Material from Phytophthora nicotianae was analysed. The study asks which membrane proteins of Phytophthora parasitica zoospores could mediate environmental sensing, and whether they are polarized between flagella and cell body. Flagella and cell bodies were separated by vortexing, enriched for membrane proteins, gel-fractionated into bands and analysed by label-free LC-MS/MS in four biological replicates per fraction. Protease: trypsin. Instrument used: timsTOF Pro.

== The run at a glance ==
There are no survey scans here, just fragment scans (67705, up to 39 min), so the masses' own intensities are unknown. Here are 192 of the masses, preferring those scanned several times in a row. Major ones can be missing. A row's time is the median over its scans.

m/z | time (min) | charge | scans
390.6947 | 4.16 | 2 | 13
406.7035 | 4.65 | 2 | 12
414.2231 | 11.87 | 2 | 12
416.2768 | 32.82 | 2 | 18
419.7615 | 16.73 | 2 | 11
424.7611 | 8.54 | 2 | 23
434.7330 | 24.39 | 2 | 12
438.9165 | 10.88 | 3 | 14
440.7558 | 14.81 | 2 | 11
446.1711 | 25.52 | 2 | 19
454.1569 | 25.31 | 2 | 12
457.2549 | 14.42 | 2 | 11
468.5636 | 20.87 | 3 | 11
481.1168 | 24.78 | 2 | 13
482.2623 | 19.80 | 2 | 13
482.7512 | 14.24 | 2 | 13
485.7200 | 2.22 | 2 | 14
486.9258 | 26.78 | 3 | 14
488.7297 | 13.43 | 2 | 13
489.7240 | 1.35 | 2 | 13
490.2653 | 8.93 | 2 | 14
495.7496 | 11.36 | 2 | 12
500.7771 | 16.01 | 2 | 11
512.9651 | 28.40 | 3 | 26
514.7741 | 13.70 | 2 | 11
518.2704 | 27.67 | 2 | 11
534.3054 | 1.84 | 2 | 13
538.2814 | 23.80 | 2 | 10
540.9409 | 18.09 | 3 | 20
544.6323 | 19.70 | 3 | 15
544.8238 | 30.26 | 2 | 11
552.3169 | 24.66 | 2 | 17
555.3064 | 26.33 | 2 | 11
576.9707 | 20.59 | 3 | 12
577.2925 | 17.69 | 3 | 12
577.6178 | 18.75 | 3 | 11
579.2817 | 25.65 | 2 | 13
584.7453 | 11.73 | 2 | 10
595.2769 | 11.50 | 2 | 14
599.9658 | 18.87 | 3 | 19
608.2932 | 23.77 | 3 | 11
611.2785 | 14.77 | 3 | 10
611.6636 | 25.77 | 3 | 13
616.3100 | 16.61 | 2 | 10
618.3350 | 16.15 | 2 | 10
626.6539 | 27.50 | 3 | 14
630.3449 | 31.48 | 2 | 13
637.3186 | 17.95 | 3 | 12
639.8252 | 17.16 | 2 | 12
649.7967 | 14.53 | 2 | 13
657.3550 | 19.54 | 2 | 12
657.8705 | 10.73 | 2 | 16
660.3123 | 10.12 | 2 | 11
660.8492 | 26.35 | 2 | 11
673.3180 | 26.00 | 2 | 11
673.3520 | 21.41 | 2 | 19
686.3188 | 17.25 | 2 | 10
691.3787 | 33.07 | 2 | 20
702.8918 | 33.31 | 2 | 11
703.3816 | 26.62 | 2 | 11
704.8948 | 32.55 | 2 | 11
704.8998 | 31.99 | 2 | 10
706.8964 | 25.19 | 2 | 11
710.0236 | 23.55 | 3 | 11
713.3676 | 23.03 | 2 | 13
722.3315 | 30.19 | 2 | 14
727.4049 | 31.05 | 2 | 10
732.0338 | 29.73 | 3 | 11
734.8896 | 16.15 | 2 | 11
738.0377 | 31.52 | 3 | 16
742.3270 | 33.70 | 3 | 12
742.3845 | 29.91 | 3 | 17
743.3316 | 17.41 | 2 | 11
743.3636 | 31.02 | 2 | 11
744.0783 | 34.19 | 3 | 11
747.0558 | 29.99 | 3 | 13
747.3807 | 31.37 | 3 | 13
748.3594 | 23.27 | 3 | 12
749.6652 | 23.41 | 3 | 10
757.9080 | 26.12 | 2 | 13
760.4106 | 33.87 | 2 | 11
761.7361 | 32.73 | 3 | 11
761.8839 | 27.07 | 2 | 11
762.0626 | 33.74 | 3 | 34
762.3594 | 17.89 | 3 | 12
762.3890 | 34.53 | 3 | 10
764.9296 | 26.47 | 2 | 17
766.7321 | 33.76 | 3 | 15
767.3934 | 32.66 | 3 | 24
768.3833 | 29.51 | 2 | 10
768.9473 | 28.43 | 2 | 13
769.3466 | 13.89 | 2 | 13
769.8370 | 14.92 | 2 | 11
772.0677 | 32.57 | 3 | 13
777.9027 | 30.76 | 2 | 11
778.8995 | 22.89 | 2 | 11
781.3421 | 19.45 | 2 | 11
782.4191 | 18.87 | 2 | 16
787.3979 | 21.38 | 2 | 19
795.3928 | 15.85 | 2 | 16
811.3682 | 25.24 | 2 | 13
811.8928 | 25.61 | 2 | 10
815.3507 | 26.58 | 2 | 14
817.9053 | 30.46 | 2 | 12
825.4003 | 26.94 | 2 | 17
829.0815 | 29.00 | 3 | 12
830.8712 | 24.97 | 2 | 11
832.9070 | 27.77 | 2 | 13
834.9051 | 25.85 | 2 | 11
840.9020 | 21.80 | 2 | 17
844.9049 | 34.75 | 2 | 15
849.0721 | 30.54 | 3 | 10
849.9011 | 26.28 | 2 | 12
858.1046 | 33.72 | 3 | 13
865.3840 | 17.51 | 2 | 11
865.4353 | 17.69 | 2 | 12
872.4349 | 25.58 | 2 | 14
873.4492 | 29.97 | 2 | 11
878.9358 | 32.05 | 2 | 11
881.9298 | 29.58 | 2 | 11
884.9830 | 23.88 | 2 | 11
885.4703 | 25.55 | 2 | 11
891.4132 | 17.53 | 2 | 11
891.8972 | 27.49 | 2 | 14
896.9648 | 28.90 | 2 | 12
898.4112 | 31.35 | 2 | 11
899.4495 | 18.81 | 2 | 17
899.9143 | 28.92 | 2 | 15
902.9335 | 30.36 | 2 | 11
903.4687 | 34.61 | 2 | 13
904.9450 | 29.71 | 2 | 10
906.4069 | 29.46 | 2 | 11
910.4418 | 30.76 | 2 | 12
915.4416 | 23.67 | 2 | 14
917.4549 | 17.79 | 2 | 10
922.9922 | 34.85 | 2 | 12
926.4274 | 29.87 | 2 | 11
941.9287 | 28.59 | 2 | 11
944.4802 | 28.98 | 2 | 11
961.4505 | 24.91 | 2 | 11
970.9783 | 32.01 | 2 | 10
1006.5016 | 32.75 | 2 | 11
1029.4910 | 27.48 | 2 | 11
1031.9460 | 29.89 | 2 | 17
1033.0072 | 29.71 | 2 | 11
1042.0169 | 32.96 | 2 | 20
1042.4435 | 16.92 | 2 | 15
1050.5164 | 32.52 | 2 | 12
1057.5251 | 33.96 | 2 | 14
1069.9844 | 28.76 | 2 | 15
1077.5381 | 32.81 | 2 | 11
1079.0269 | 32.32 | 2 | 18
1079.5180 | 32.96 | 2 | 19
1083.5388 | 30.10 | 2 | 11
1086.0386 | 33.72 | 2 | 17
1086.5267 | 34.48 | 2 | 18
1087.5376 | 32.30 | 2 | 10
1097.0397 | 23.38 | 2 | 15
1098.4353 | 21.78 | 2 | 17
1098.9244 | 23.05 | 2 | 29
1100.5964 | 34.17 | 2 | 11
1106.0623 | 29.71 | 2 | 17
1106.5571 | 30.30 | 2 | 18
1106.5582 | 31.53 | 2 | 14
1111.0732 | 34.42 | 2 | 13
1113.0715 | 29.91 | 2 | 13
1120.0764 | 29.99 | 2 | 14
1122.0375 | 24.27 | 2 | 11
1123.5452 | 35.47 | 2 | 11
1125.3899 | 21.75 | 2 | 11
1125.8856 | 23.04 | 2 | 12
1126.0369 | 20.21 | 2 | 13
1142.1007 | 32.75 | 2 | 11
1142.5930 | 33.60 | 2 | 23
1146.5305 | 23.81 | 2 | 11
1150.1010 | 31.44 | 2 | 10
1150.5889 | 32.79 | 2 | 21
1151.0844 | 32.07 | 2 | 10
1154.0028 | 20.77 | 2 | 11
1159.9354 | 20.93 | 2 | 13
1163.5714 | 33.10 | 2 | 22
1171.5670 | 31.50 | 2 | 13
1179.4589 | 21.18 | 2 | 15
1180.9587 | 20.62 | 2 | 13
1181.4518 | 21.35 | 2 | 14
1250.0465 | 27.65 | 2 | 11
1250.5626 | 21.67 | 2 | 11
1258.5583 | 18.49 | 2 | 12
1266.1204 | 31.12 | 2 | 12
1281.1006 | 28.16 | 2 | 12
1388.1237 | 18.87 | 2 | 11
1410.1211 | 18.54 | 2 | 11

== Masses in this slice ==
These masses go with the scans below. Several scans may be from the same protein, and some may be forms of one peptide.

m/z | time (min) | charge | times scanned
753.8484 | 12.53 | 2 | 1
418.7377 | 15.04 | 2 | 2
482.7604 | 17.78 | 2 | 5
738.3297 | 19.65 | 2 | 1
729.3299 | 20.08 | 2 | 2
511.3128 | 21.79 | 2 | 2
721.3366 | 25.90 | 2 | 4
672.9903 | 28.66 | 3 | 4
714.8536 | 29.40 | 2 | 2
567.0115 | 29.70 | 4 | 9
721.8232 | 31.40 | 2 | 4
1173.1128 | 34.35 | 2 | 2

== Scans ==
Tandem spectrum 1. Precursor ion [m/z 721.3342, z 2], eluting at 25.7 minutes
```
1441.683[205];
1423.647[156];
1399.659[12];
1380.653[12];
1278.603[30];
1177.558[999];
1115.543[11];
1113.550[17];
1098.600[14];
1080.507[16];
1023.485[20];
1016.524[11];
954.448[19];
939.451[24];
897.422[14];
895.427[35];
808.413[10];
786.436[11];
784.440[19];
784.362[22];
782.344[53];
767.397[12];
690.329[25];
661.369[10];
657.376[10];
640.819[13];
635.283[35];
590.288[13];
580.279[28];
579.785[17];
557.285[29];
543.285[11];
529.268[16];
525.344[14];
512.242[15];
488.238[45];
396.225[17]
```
Best hit: YTPGQLFM[+15.9949]PEDK (0.99)
Source protein: WW domain-containing oxidoreductase (AM587_10010599, W2IX49)
Marked peaks:
- 396.225: internal PGQL
- 488.238: y4
- 512.242: y8++
- 580.279: y10-H2O++
- 635.283: y5
- 690.329: internal PGQLFM[+15.9949]
- 782.344: y6
- 895.427: y7
- 954.448: b8
- 1023.485: y8
- 1080.507: y9
- 1177.558: y10
- 1278.603: y11

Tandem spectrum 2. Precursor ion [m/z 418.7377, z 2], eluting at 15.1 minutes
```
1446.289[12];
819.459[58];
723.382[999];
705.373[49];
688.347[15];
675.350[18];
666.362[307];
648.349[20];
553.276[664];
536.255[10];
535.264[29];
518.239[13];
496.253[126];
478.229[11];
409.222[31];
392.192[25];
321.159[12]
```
Best hit: LGLGSAYR (0.99)
Source protein: Dolichol-phosphate mannosyltransferase subunit 1 (AM587_10008976, W2JPX9)
Marked peaks:
- 321.159: y2-NH3
- 392.192: y3-NH3
- 409.222: y3
- 496.253: y4
- 535.264: y5-H2O
- 536.255: y5-NH3
- 553.276: y5
- 648.349: y6-H2O
- 666.362: y6
- 705.373: y7-H2O
- 723.382: y7

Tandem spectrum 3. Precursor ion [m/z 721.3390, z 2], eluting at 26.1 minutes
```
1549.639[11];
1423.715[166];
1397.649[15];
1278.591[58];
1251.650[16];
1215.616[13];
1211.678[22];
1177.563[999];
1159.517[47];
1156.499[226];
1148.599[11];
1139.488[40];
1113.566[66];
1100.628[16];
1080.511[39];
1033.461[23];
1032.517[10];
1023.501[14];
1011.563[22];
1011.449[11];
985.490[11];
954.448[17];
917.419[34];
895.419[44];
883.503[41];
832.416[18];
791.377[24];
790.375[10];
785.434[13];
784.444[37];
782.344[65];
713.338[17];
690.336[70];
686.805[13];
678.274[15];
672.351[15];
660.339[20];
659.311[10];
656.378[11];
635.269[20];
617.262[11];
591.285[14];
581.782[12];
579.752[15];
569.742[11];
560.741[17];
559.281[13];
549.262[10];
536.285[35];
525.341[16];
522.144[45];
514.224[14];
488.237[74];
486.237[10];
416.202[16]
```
Same precursor as scan 1 and at about the same time. Recurring here: that scan's y4, y5, y6, y7, y8, y9, y10 and y11.
Best hit: YTPGQLFM[+15.9949]PEDK (0.99)
Source protein: WW domain-containing oxidoreductase (AM587_10010599, W2IX49)
Marked peaks:
- 488.237: y4
- 617.262: y5-H2O
- 635.269: y5
- 660.339: b6
- 690.336: internal PGQLFM[+15.9949]
- 782.344: y6
- 790.375: b7-NH3
- 895.419: y7
- 954.448: b8
- 1023.501: y8
- 1080.511: y9
- 1113.566: y10-CH4SO
- 1177.563: y10
- 1278.591: y11

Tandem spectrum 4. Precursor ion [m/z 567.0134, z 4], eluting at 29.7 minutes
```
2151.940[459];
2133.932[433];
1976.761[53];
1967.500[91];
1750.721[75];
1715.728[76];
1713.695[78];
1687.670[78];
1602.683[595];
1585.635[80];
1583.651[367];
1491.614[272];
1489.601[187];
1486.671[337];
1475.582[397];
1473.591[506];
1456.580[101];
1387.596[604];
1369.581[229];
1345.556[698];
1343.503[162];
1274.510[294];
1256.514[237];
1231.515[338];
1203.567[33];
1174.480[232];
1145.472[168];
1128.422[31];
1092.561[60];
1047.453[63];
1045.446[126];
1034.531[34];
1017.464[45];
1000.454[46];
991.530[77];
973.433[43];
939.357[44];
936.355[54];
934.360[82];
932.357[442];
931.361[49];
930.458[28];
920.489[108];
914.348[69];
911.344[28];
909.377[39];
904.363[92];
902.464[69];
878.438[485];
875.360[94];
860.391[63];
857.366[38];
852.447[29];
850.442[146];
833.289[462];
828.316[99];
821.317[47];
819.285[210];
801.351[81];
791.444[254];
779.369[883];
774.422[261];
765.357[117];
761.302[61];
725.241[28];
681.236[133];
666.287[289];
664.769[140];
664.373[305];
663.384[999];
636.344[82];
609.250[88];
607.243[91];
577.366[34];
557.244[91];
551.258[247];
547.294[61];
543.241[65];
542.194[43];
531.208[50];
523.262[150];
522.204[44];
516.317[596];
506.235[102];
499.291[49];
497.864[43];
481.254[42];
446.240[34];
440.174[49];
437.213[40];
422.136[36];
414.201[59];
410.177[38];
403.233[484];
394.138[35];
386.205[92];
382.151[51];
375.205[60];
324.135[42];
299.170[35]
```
Best hit: not identified

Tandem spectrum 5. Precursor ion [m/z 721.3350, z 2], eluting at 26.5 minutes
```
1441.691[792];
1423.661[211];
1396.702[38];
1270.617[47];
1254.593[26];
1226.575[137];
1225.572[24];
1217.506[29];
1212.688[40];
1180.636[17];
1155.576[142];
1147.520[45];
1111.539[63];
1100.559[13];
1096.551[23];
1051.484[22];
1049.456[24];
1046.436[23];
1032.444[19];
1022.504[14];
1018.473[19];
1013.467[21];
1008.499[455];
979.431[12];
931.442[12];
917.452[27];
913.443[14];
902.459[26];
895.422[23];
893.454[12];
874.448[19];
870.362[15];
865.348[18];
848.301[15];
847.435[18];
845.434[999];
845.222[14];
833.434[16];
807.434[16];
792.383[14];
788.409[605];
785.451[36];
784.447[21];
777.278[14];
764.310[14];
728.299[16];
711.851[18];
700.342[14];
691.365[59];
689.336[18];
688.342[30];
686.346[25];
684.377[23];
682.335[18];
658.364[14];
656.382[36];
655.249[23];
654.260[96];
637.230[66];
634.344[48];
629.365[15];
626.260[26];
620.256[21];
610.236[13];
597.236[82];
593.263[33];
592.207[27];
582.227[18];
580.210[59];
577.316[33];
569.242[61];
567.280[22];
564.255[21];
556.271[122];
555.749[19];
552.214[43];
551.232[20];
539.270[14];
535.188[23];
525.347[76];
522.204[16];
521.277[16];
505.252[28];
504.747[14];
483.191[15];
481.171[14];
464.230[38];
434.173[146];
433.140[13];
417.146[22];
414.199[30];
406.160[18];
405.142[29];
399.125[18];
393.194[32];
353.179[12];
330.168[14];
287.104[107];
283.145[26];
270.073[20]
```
Best hit: NGDFYGPGGIASMR (0.99)
Source protein: WW domain-containing oxidoreductase (AM587_10010599, W2IX49)
Marked peaks:
- 270.073: b3-NH3
- 287.104: b3
- 393.194: y3
- 417.146: b4-NH3
- 434.173: b4
- 464.230: y4
- 483.191: internal GDFY
- 504.747: y10++
- 569.242: a5
- 577.316: y5
- 580.210: b5-NH3
- 597.236: b5
- 626.260: a6
- 634.344: y6
- 637.230: b6-NH3
- 654.260: b6
- 691.365: y7
- 788.409: y8
- 845.434: y9
- 865.348: b9
- 1008.499: y10
- 1032.444: b11-NH3
- 1049.456: b11
- 1155.576: y11
- 1270.617: y12

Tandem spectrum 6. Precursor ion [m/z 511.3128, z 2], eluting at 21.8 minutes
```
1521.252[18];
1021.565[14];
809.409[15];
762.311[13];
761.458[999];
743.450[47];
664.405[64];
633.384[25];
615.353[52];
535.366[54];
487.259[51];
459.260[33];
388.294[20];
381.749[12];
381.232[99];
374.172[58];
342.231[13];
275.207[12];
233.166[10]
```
Best hit: FIPEFIKK (0.99)
Source protein: Dolichol-phosphate mannosyltransferase subunit 1 (AM587_10008976, W2JPX9)
Marked peaks:
- 233.166: a2
- 275.207: y2
- 374.172: internal PEF
- 381.232: y6++
- 388.294: y3
- 459.260: a4
- 487.259: b4
- 535.366: y4
- 615.353: internal PEFIK
- 664.405: y5
- 743.450: y6-H2O
- 761.458: y6

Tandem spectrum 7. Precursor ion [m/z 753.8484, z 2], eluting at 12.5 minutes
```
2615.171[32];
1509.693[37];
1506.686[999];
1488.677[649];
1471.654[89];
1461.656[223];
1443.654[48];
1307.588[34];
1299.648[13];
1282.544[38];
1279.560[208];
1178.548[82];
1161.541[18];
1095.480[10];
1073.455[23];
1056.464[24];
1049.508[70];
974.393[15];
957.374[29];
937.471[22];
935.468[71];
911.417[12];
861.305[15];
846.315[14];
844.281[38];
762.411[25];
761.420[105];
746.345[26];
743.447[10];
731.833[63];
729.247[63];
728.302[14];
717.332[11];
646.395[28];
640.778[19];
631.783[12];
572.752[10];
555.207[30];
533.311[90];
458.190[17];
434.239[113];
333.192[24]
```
Best hit: QAEENC[+71.0371]DIVTGTR (0.90)
Source protein: Dolichol-phosphate mannosyltransferase subunit 1 (AM587_10008976, W2JPX9)
Marked peaks:
- 333.192: y3
- 434.239: y4
- 458.190: b4
- 533.311: y5
- 555.207: b5-NH3
- 646.395: y6
- 729.247: b6-NH3
- 761.420: y7
- 844.281: b7-NH3
- 861.305: b7
- 935.468: y8
- 957.374: b8-NH3
- 974.393: b8
- 1049.508: y9
- 1073.455: b9
- 1161.541: y10-NH3
- 1178.548: y10
- 1307.588: y11
- 1506.686: precursor

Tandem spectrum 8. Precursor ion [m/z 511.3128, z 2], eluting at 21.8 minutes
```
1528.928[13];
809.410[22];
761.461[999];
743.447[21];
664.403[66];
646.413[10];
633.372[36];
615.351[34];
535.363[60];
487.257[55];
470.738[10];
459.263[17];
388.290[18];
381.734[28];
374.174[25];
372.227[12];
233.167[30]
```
The same precursor as scan 6 and at about the same time. Recurring here: that scan's b4, y3, y4, y5 and y6.
Best hit: FIPEFIKK (0.99)
Source protein: Dolichol-phosphate mannosyltransferase subunit 1 (AM587_10008976, W2JPX9)
Marked peaks:
- 233.167: a2
- 372.227: y6-H2O++
- 374.174: internal PEF
- 388.290: y3
- 459.263: a4
- 487.257: b4
- 535.363: y4
- 615.351: internal PEFIK
- 664.403: y5
- 743.447: y6-H2O
- 761.461: y6

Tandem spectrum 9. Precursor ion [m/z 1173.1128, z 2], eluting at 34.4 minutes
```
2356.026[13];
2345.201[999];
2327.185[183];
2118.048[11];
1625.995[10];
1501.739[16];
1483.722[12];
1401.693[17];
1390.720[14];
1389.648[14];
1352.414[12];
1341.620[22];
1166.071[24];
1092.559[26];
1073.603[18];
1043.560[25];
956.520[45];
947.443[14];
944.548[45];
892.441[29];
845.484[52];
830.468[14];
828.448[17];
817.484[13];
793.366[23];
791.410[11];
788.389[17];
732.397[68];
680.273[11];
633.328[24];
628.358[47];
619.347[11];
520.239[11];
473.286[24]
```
Best hit: LNYEIVIVEDNSPDGTLQVAR (0.99)
Source protein: Dolichol-phosphate mannosyltransferase subunit 1 (AM587_10008976, W2JPX9)
Marked peaks:
- 473.286: y4
- 520.239: b4
- 633.328: b5
- 732.397: b6
- 817.484: a7
- 828.448: b7-NH3
- 845.484: b7
- 944.548: b8
- 956.520: y9
- 1043.560: y10
- 1073.603: b9
- 1401.693: y13
- 1483.722: y14-NH3
- 2118.048: y19
- 2345.201: precursor

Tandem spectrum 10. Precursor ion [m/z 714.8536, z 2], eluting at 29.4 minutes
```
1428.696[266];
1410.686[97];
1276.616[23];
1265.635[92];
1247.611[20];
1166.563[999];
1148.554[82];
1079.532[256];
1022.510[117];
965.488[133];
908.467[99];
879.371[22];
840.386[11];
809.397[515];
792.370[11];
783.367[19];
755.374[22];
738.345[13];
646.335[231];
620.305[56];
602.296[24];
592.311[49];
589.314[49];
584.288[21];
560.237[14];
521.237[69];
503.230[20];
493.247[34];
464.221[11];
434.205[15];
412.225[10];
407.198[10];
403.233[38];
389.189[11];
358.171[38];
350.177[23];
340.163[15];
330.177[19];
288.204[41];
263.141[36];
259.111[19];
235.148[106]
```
Best hit: YVSGGGVYGWDLR (0.99)
Source protein: Dolichol-phosphate mannosyltransferase subunit 1 (AM587_10008976, W2JPX9)
Marked peaks:
- 235.148: a2
- 263.141: b2
- 288.204: y2
- 350.177: b3
- 389.189: b4-H2O
- 403.233: y3
- 407.198: b4
- 464.221: b5
- 503.230: b6-H2O
- 521.237: b6
- 589.314: y4
- 592.311: a7
- 602.296: b7-H2O
- 620.305: b7
- 646.335: y5
- 755.374: a8
- 783.367: b8
- 792.370: y6-NH3
- 809.397: y6
- 840.386: b9
- 908.467: y7
- 965.488: y8
- 1022.510: y9
- 1079.532: y10
- 1148.554: y11-H2O
- 1166.563: y11
- 1247.611: y12-H2O
- 1265.635: y12
- 1428.696: precursor

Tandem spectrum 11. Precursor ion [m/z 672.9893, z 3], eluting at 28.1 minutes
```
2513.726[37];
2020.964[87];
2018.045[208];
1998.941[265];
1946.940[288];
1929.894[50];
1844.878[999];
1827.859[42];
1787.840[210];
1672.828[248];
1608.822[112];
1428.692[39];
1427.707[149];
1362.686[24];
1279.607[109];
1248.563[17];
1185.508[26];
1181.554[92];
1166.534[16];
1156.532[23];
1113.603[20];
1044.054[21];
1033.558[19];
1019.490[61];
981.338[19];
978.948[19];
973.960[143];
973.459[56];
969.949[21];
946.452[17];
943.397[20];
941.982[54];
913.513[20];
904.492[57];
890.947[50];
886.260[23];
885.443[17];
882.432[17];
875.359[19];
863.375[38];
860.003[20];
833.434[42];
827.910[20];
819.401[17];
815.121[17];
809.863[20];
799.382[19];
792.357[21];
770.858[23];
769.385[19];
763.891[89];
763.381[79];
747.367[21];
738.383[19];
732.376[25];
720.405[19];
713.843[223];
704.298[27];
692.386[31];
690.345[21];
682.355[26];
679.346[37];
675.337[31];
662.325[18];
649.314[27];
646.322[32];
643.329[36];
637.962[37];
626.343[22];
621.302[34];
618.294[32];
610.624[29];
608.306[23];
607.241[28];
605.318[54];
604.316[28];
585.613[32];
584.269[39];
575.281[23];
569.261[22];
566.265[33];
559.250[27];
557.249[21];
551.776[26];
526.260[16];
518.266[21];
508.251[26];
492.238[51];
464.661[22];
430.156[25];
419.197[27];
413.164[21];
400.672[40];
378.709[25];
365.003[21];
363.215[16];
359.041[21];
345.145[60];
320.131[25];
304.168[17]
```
Best hit: ATGDFVFLM[+15.9949]DADLSHHPK (0.99)
Source protein: Dolichol-phosphate mannosyltransferase subunit 1 (AM587_10008976, W2JPX9)
Marked peaks:
- 345.145: b4
- 363.215: y3-H2O
- 419.197: internal GDFV
- 605.318: y5
- 649.314: y17+++
- 713.843: y12++
- 763.381: y13++
- 809.863: b15-H2O++
- 827.910: y14-H2O++
- 833.434: y7
- 973.459: y17++
- 1019.490: y9
- 1166.534: y10
- 1279.607: y11
- 1362.686: y12-CH4SO
- 1608.822: y14-CH4SO
- 1672.828: y14
- 1787.840: y15
- 1827.859: y16-NH3
- 1844.878: y16

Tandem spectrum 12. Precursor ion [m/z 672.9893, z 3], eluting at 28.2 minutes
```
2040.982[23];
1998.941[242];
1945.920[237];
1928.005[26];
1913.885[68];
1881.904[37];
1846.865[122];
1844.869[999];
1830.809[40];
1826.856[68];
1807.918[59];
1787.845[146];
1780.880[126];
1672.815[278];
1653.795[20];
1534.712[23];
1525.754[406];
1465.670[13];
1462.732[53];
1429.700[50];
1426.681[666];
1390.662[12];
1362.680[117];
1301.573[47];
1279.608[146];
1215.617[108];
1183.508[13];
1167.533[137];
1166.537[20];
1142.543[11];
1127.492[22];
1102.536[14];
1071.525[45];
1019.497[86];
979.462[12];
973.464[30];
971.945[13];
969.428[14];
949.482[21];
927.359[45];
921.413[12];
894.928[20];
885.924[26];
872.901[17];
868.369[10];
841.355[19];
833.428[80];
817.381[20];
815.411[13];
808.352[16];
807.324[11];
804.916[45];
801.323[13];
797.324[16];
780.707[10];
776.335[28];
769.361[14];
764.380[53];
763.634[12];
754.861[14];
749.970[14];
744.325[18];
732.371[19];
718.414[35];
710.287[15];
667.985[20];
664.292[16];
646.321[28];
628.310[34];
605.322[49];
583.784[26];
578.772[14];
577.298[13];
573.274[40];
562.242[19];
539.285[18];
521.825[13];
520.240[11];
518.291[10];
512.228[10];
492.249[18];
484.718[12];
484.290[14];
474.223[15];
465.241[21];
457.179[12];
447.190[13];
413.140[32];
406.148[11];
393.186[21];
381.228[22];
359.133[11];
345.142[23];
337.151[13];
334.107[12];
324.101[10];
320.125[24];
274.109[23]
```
Same precursor as scan 11 and at about the same time. The peaks in common include that scan's y7, y9, y10, y11, y14, y15, y16 and y17++.
Best hit: ATGDFVFLM[+15.9949]DADLSHHPK (0.99)
Source protein: Dolichol-phosphate mannosyltransferase subunit 1 (AM587_10008976, W2JPX9)
Marked peaks:
- 320.125: internal GDF
- 334.107: internal M[+15.9949]DA
- 345.142: b4
- 381.228: y3
- 447.190: internal LM[+15.9949]DA
- 518.291: y4
- 573.274: b6-H2O
- 605.322: y5
- 754.861: y13-NH3++
- 815.411: y7-H2O
- 833.428: y7
- 885.924: y15-NH3++
- 973.464: y17++
- 1019.497: y9
- 1102.536: y10-CH4SO
- 1166.537: y10
- 1215.617: y11-CH4SO
- 1279.608: y11
- 1362.680: y12-CH4SO
- 1426.681: y12
- 1525.754: y13
- 1672.815: y14
- 1780.880: y16-CH4SO
- 1787.845: y15
- 1826.856: y16-H2O
- 1844.869: y16
- 1945.920: y17

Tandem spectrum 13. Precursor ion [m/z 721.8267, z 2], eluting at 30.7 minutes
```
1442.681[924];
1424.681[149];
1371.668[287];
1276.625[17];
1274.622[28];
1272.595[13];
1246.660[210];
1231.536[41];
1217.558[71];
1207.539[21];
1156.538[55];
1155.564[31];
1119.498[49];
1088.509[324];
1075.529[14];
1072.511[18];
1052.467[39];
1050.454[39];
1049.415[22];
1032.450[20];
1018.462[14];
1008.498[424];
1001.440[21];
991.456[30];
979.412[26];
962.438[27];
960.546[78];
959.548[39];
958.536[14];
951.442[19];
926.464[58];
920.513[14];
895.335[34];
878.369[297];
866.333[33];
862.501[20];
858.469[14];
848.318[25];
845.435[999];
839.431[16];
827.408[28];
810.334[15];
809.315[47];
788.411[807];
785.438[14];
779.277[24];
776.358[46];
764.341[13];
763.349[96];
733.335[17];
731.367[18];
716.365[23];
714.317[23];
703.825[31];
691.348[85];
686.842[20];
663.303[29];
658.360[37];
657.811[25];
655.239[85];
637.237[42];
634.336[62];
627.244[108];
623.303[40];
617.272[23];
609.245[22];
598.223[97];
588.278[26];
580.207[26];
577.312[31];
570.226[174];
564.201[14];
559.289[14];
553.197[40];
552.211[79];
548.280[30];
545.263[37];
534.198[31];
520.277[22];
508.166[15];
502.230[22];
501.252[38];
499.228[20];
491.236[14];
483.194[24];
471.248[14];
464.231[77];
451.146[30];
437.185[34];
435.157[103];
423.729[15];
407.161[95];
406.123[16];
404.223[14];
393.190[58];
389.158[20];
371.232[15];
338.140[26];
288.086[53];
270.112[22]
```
Against scan 5, this peptide measures about 0.98 Da heavier. Recurring here: scan 5's y3, y4, y5, y6, y8, y9, y10 and y11. Moved by the same mass: scan 5's b3 to 288.086, b4 to 435.157, b5 to 598.223, b6 to 655.239, b9 to 866.333.
Best hit: N[+0.9840]GDFYGPGGIASMR (0.98)
Source protein: WW domain-containing oxidoreductase (AM587_10010599, W2IX49)
Marked peaks:
- 288.086: b3
- 393.190: y3
- 435.157: b4
- 464.231: y4
- 577.312: y5
- 580.207: b5-H2O
- 598.223: b5
- 627.244: a6
- 634.336: y6
- 637.237: b6-H2O
- 655.239: b6
- 691.348: y7
- 788.411: y8
- 809.315: b8
- 827.408: y9-H2O
- 845.435: y9
- 848.318: b9-H2O
- 866.333: b9
- 979.412: b10
- 991.456: y10-NH3
- 1008.498: y10
- 1032.450: b11-H2O
- 1050.454: b11
- 1155.564: y11

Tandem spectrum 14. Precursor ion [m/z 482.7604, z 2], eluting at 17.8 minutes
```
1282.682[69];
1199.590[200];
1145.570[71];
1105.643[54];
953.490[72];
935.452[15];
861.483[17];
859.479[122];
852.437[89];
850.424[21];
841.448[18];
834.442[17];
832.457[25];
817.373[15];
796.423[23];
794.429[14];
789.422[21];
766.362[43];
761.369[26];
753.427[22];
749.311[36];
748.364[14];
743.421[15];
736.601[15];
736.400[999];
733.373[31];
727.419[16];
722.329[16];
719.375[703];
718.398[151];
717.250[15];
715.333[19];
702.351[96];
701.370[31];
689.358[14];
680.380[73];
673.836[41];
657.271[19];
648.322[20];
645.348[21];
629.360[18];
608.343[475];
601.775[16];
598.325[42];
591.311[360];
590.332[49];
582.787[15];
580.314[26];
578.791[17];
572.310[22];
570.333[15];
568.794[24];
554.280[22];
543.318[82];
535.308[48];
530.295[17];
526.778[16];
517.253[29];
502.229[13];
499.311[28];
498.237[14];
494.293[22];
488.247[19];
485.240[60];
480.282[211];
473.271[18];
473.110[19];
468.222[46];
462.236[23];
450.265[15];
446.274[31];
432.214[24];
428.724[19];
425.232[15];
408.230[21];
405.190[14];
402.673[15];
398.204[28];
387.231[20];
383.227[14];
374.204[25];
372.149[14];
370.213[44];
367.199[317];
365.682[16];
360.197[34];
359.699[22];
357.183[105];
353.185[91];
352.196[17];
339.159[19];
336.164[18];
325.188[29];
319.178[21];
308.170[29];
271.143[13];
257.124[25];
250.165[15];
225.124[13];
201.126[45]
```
Best hit: DLQQIYGK (0.99)
Source protein: Dolichol-phosphate mannosyltransferase subunit 1 (AM587_10008976, W2JPX9)
Marked peaks:
- 201.126: a2
- 257.124: internal QQ
- 357.183: b3
- 367.199: y3
- 370.213: internal LQQ
- 462.236: internal QIYG
- 480.282: y4
- 485.240: b4
- 580.314: b5-H2O
- 591.311: y5-NH3
- 598.325: b5
- 608.343: y5
- 719.375: y6-NH3
- 736.400: y6
- 761.369: b6
- 832.457: y7-NH3
Another precursor seems to contribute: VFM[+15.9949]VTGDHPLTGR (3+), giving y4 446.274, y8 852.437, y9 953.490, y11 1199.590

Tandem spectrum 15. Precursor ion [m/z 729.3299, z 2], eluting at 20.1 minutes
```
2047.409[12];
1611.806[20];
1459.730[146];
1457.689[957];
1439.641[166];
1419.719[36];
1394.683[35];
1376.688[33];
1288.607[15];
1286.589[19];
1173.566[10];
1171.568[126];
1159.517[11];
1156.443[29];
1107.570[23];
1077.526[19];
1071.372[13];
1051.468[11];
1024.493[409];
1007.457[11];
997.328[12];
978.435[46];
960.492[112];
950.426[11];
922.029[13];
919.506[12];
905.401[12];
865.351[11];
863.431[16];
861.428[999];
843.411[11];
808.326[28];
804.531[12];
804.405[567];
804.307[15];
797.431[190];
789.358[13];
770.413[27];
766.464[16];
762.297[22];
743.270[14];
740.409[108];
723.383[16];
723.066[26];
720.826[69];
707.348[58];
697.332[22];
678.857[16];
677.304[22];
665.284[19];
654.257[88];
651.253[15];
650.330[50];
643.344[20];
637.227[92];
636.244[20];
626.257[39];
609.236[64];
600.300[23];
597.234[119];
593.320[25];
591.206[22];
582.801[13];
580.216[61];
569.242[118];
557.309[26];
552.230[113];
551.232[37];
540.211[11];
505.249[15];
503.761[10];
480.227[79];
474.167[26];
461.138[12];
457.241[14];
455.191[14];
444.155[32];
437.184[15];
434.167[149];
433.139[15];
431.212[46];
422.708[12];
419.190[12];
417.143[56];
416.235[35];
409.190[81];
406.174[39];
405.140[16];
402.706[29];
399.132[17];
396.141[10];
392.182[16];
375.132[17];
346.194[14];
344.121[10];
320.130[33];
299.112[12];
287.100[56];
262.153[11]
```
Relative to scan 5, the neutral mass is about 15.99 Da heavier. Recurring here: scan 5's b3, b4, b5, b6 and b9. Shifted by that mass: that scan's y3 to 409.190, y4 to 480.227, y6 to 650.330, y7 to 707.348, y8 to 804.405.
Best hit: NGDFYGPGGIASM[+15.9949]R (0.99)
Source protein: WW domain-containing oxidoreductase (AM587_10010599, W2IX49)
Marked peaks:
- 287.100: b3
- 402.706: y8++
- 406.174: a4
- 409.190: y3
- 417.143: b4-NH3
- 422.708: y9-NH3++
- 431.212: y9++
- 434.167: b4
- 480.227: y4
- 569.242: a5
- 597.234: b5
- 626.257: a6
- 636.244: b6-H2O
- 637.227: b6-NH3
- 650.330: y6
- 654.257: b6
- 697.332: precursor-CH4SO++
- 707.348: y7
- 720.826: precursor-NH3++
- 740.409: y8-CH4SO
- 797.431: y9-CH4SO
- 804.405: y8
- 808.326: b8
- 843.411: y9-H2O
- 861.428: y9
- 865.351: b9
- 960.492: y10-CH4SO
- 978.435: b10
- 1007.457: y10-NH3
- 1024.493: y10
- 1107.570: y11-CH4SO
- 1171.568: y11
- 1286.589: y12

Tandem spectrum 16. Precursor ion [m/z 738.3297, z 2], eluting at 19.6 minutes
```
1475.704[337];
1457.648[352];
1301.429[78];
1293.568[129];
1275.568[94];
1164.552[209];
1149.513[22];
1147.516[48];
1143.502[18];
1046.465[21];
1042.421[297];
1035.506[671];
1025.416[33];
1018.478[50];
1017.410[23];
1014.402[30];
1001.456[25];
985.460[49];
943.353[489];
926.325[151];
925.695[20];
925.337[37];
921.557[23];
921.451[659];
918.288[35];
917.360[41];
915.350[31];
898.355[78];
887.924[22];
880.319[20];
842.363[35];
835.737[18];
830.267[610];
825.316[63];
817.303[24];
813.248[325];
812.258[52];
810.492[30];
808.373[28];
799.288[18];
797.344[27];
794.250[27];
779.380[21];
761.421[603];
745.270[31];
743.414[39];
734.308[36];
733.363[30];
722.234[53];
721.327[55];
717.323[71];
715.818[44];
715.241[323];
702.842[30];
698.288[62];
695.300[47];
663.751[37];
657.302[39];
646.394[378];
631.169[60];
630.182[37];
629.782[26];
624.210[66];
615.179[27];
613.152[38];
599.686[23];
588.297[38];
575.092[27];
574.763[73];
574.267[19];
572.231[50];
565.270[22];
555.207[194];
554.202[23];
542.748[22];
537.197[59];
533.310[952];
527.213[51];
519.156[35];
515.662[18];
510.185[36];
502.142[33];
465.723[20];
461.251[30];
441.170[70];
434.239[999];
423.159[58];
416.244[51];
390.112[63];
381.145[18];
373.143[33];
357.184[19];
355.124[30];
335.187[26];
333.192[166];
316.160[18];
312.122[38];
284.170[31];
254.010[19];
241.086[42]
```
Relative to scan 7, this peptide measures about 31.04 Da lighter. Recurring here: scan 7's y3, y4, y5, y6 and y7. Shifted by that mass: that scan's b7 to 830.267, b8 to 943.353, b9 to 1042.421.
Best hit: [-17.0265]-QAEENC[+57.0215]DIVTGTR (0.99)
Source protein: Dolichol-phosphate mannosyltransferase subunit 1 (AM587_10008976, W2JPX9)
Marked peaks:
- 312.122: b3
- 316.160: y3-NH3
- 333.192: y3
- 390.112: internal NC[+57.0215]D
- 423.159: b4-H2O
- 434.239: y4
- 441.170: b4
- 519.156: internal ENC[+57.0215]D
- 527.213: a5
- 533.310: y5
- 537.197: b5-H2O
- 555.207: b5
- 574.267: y10-NH3++
- 646.394: y6
- 715.241: b6
- 743.414: y7-H2O
- 761.421: y7
- 812.258: b7-H2O
- 813.248: b7-NH3
- 830.267: b7
- 921.451: y8
- 925.337: b8-H2O
- 926.325: b8-NH3
- 943.353: b8
- 1018.478: y9-NH3
- 1035.506: y9
- 1042.421: b9
- 1147.516: y10-NH3
- 1164.552: y10
- 1275.568: y11-H2O
- 1293.568: y11

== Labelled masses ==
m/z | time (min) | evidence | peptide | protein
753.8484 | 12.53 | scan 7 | QAEENC[+71.0371]DIVTGTR | Dolichol-phosphate mannosyltransferase subunit 1 (W2JPX9)
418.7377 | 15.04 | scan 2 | LGLGSAYR | Dolichol-phosphate mannosyltransferase subunit 1 (W2JPX9)
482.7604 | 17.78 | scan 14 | DLQQIYGK | Dolichol-phosphate mannosyltransferase subunit 1 (W2JPX9)
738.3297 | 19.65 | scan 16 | [-17.0265]-QAEENC[+57.0215]DIVTGTR | Dolichol-phosphate mannosyltransferase subunit 1 (W2JPX9)
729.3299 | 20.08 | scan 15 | NGDFYGPGGIASM[+15.9949]R | WW domain-containing oxidoreductase (W2IX49)
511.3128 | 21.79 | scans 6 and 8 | FIPEFIKK | Dolichol-phosphate mannosyltransferase subunit 1 (W2JPX9)
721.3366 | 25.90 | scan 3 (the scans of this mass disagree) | YTPGQLFM[+15.9949]PEDK | WW domain-containing oxidoreductase (W2IX49)
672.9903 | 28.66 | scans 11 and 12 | ATGDFVFLM[+15.9949]DADLSHHPK | Dolichol-phosphate mannosyltransferase subunit 1 (W2JPX9)
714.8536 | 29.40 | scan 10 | YVSGGGVYGWDLR | Dolichol-phosphate mannosyltransferase subunit 1 (W2JPX9)
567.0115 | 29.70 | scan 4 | unknown | -
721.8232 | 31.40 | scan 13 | N[+0.9840]GDFYGPGGIASMR | WW domain-containing oxidoreductase (W2IX49)
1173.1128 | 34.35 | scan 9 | LNYEIVIVEDNSPDGTLQVAR | Dolichol-phosphate mannosyltransferase subunit 1 (W2JPX9)

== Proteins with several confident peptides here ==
- Scans 1, 3, 5, 13 and 15: 2 peptides of WW domain-containing oxidoreductase (AM587_10010599, W2IX49). These scans cover residues 177-188 and 280-293 of its 329 residues.
- Scans 2, 6, 7, 8, 9, 10, 11, 12, 14 and 16: 7 peptides of Dolichol-phosphate mannosyltransferase subunit 1 (AM587_10008976, W2JPX9). These scans cover residues 36-64, 76-83 and 89-140 of its 240 residues.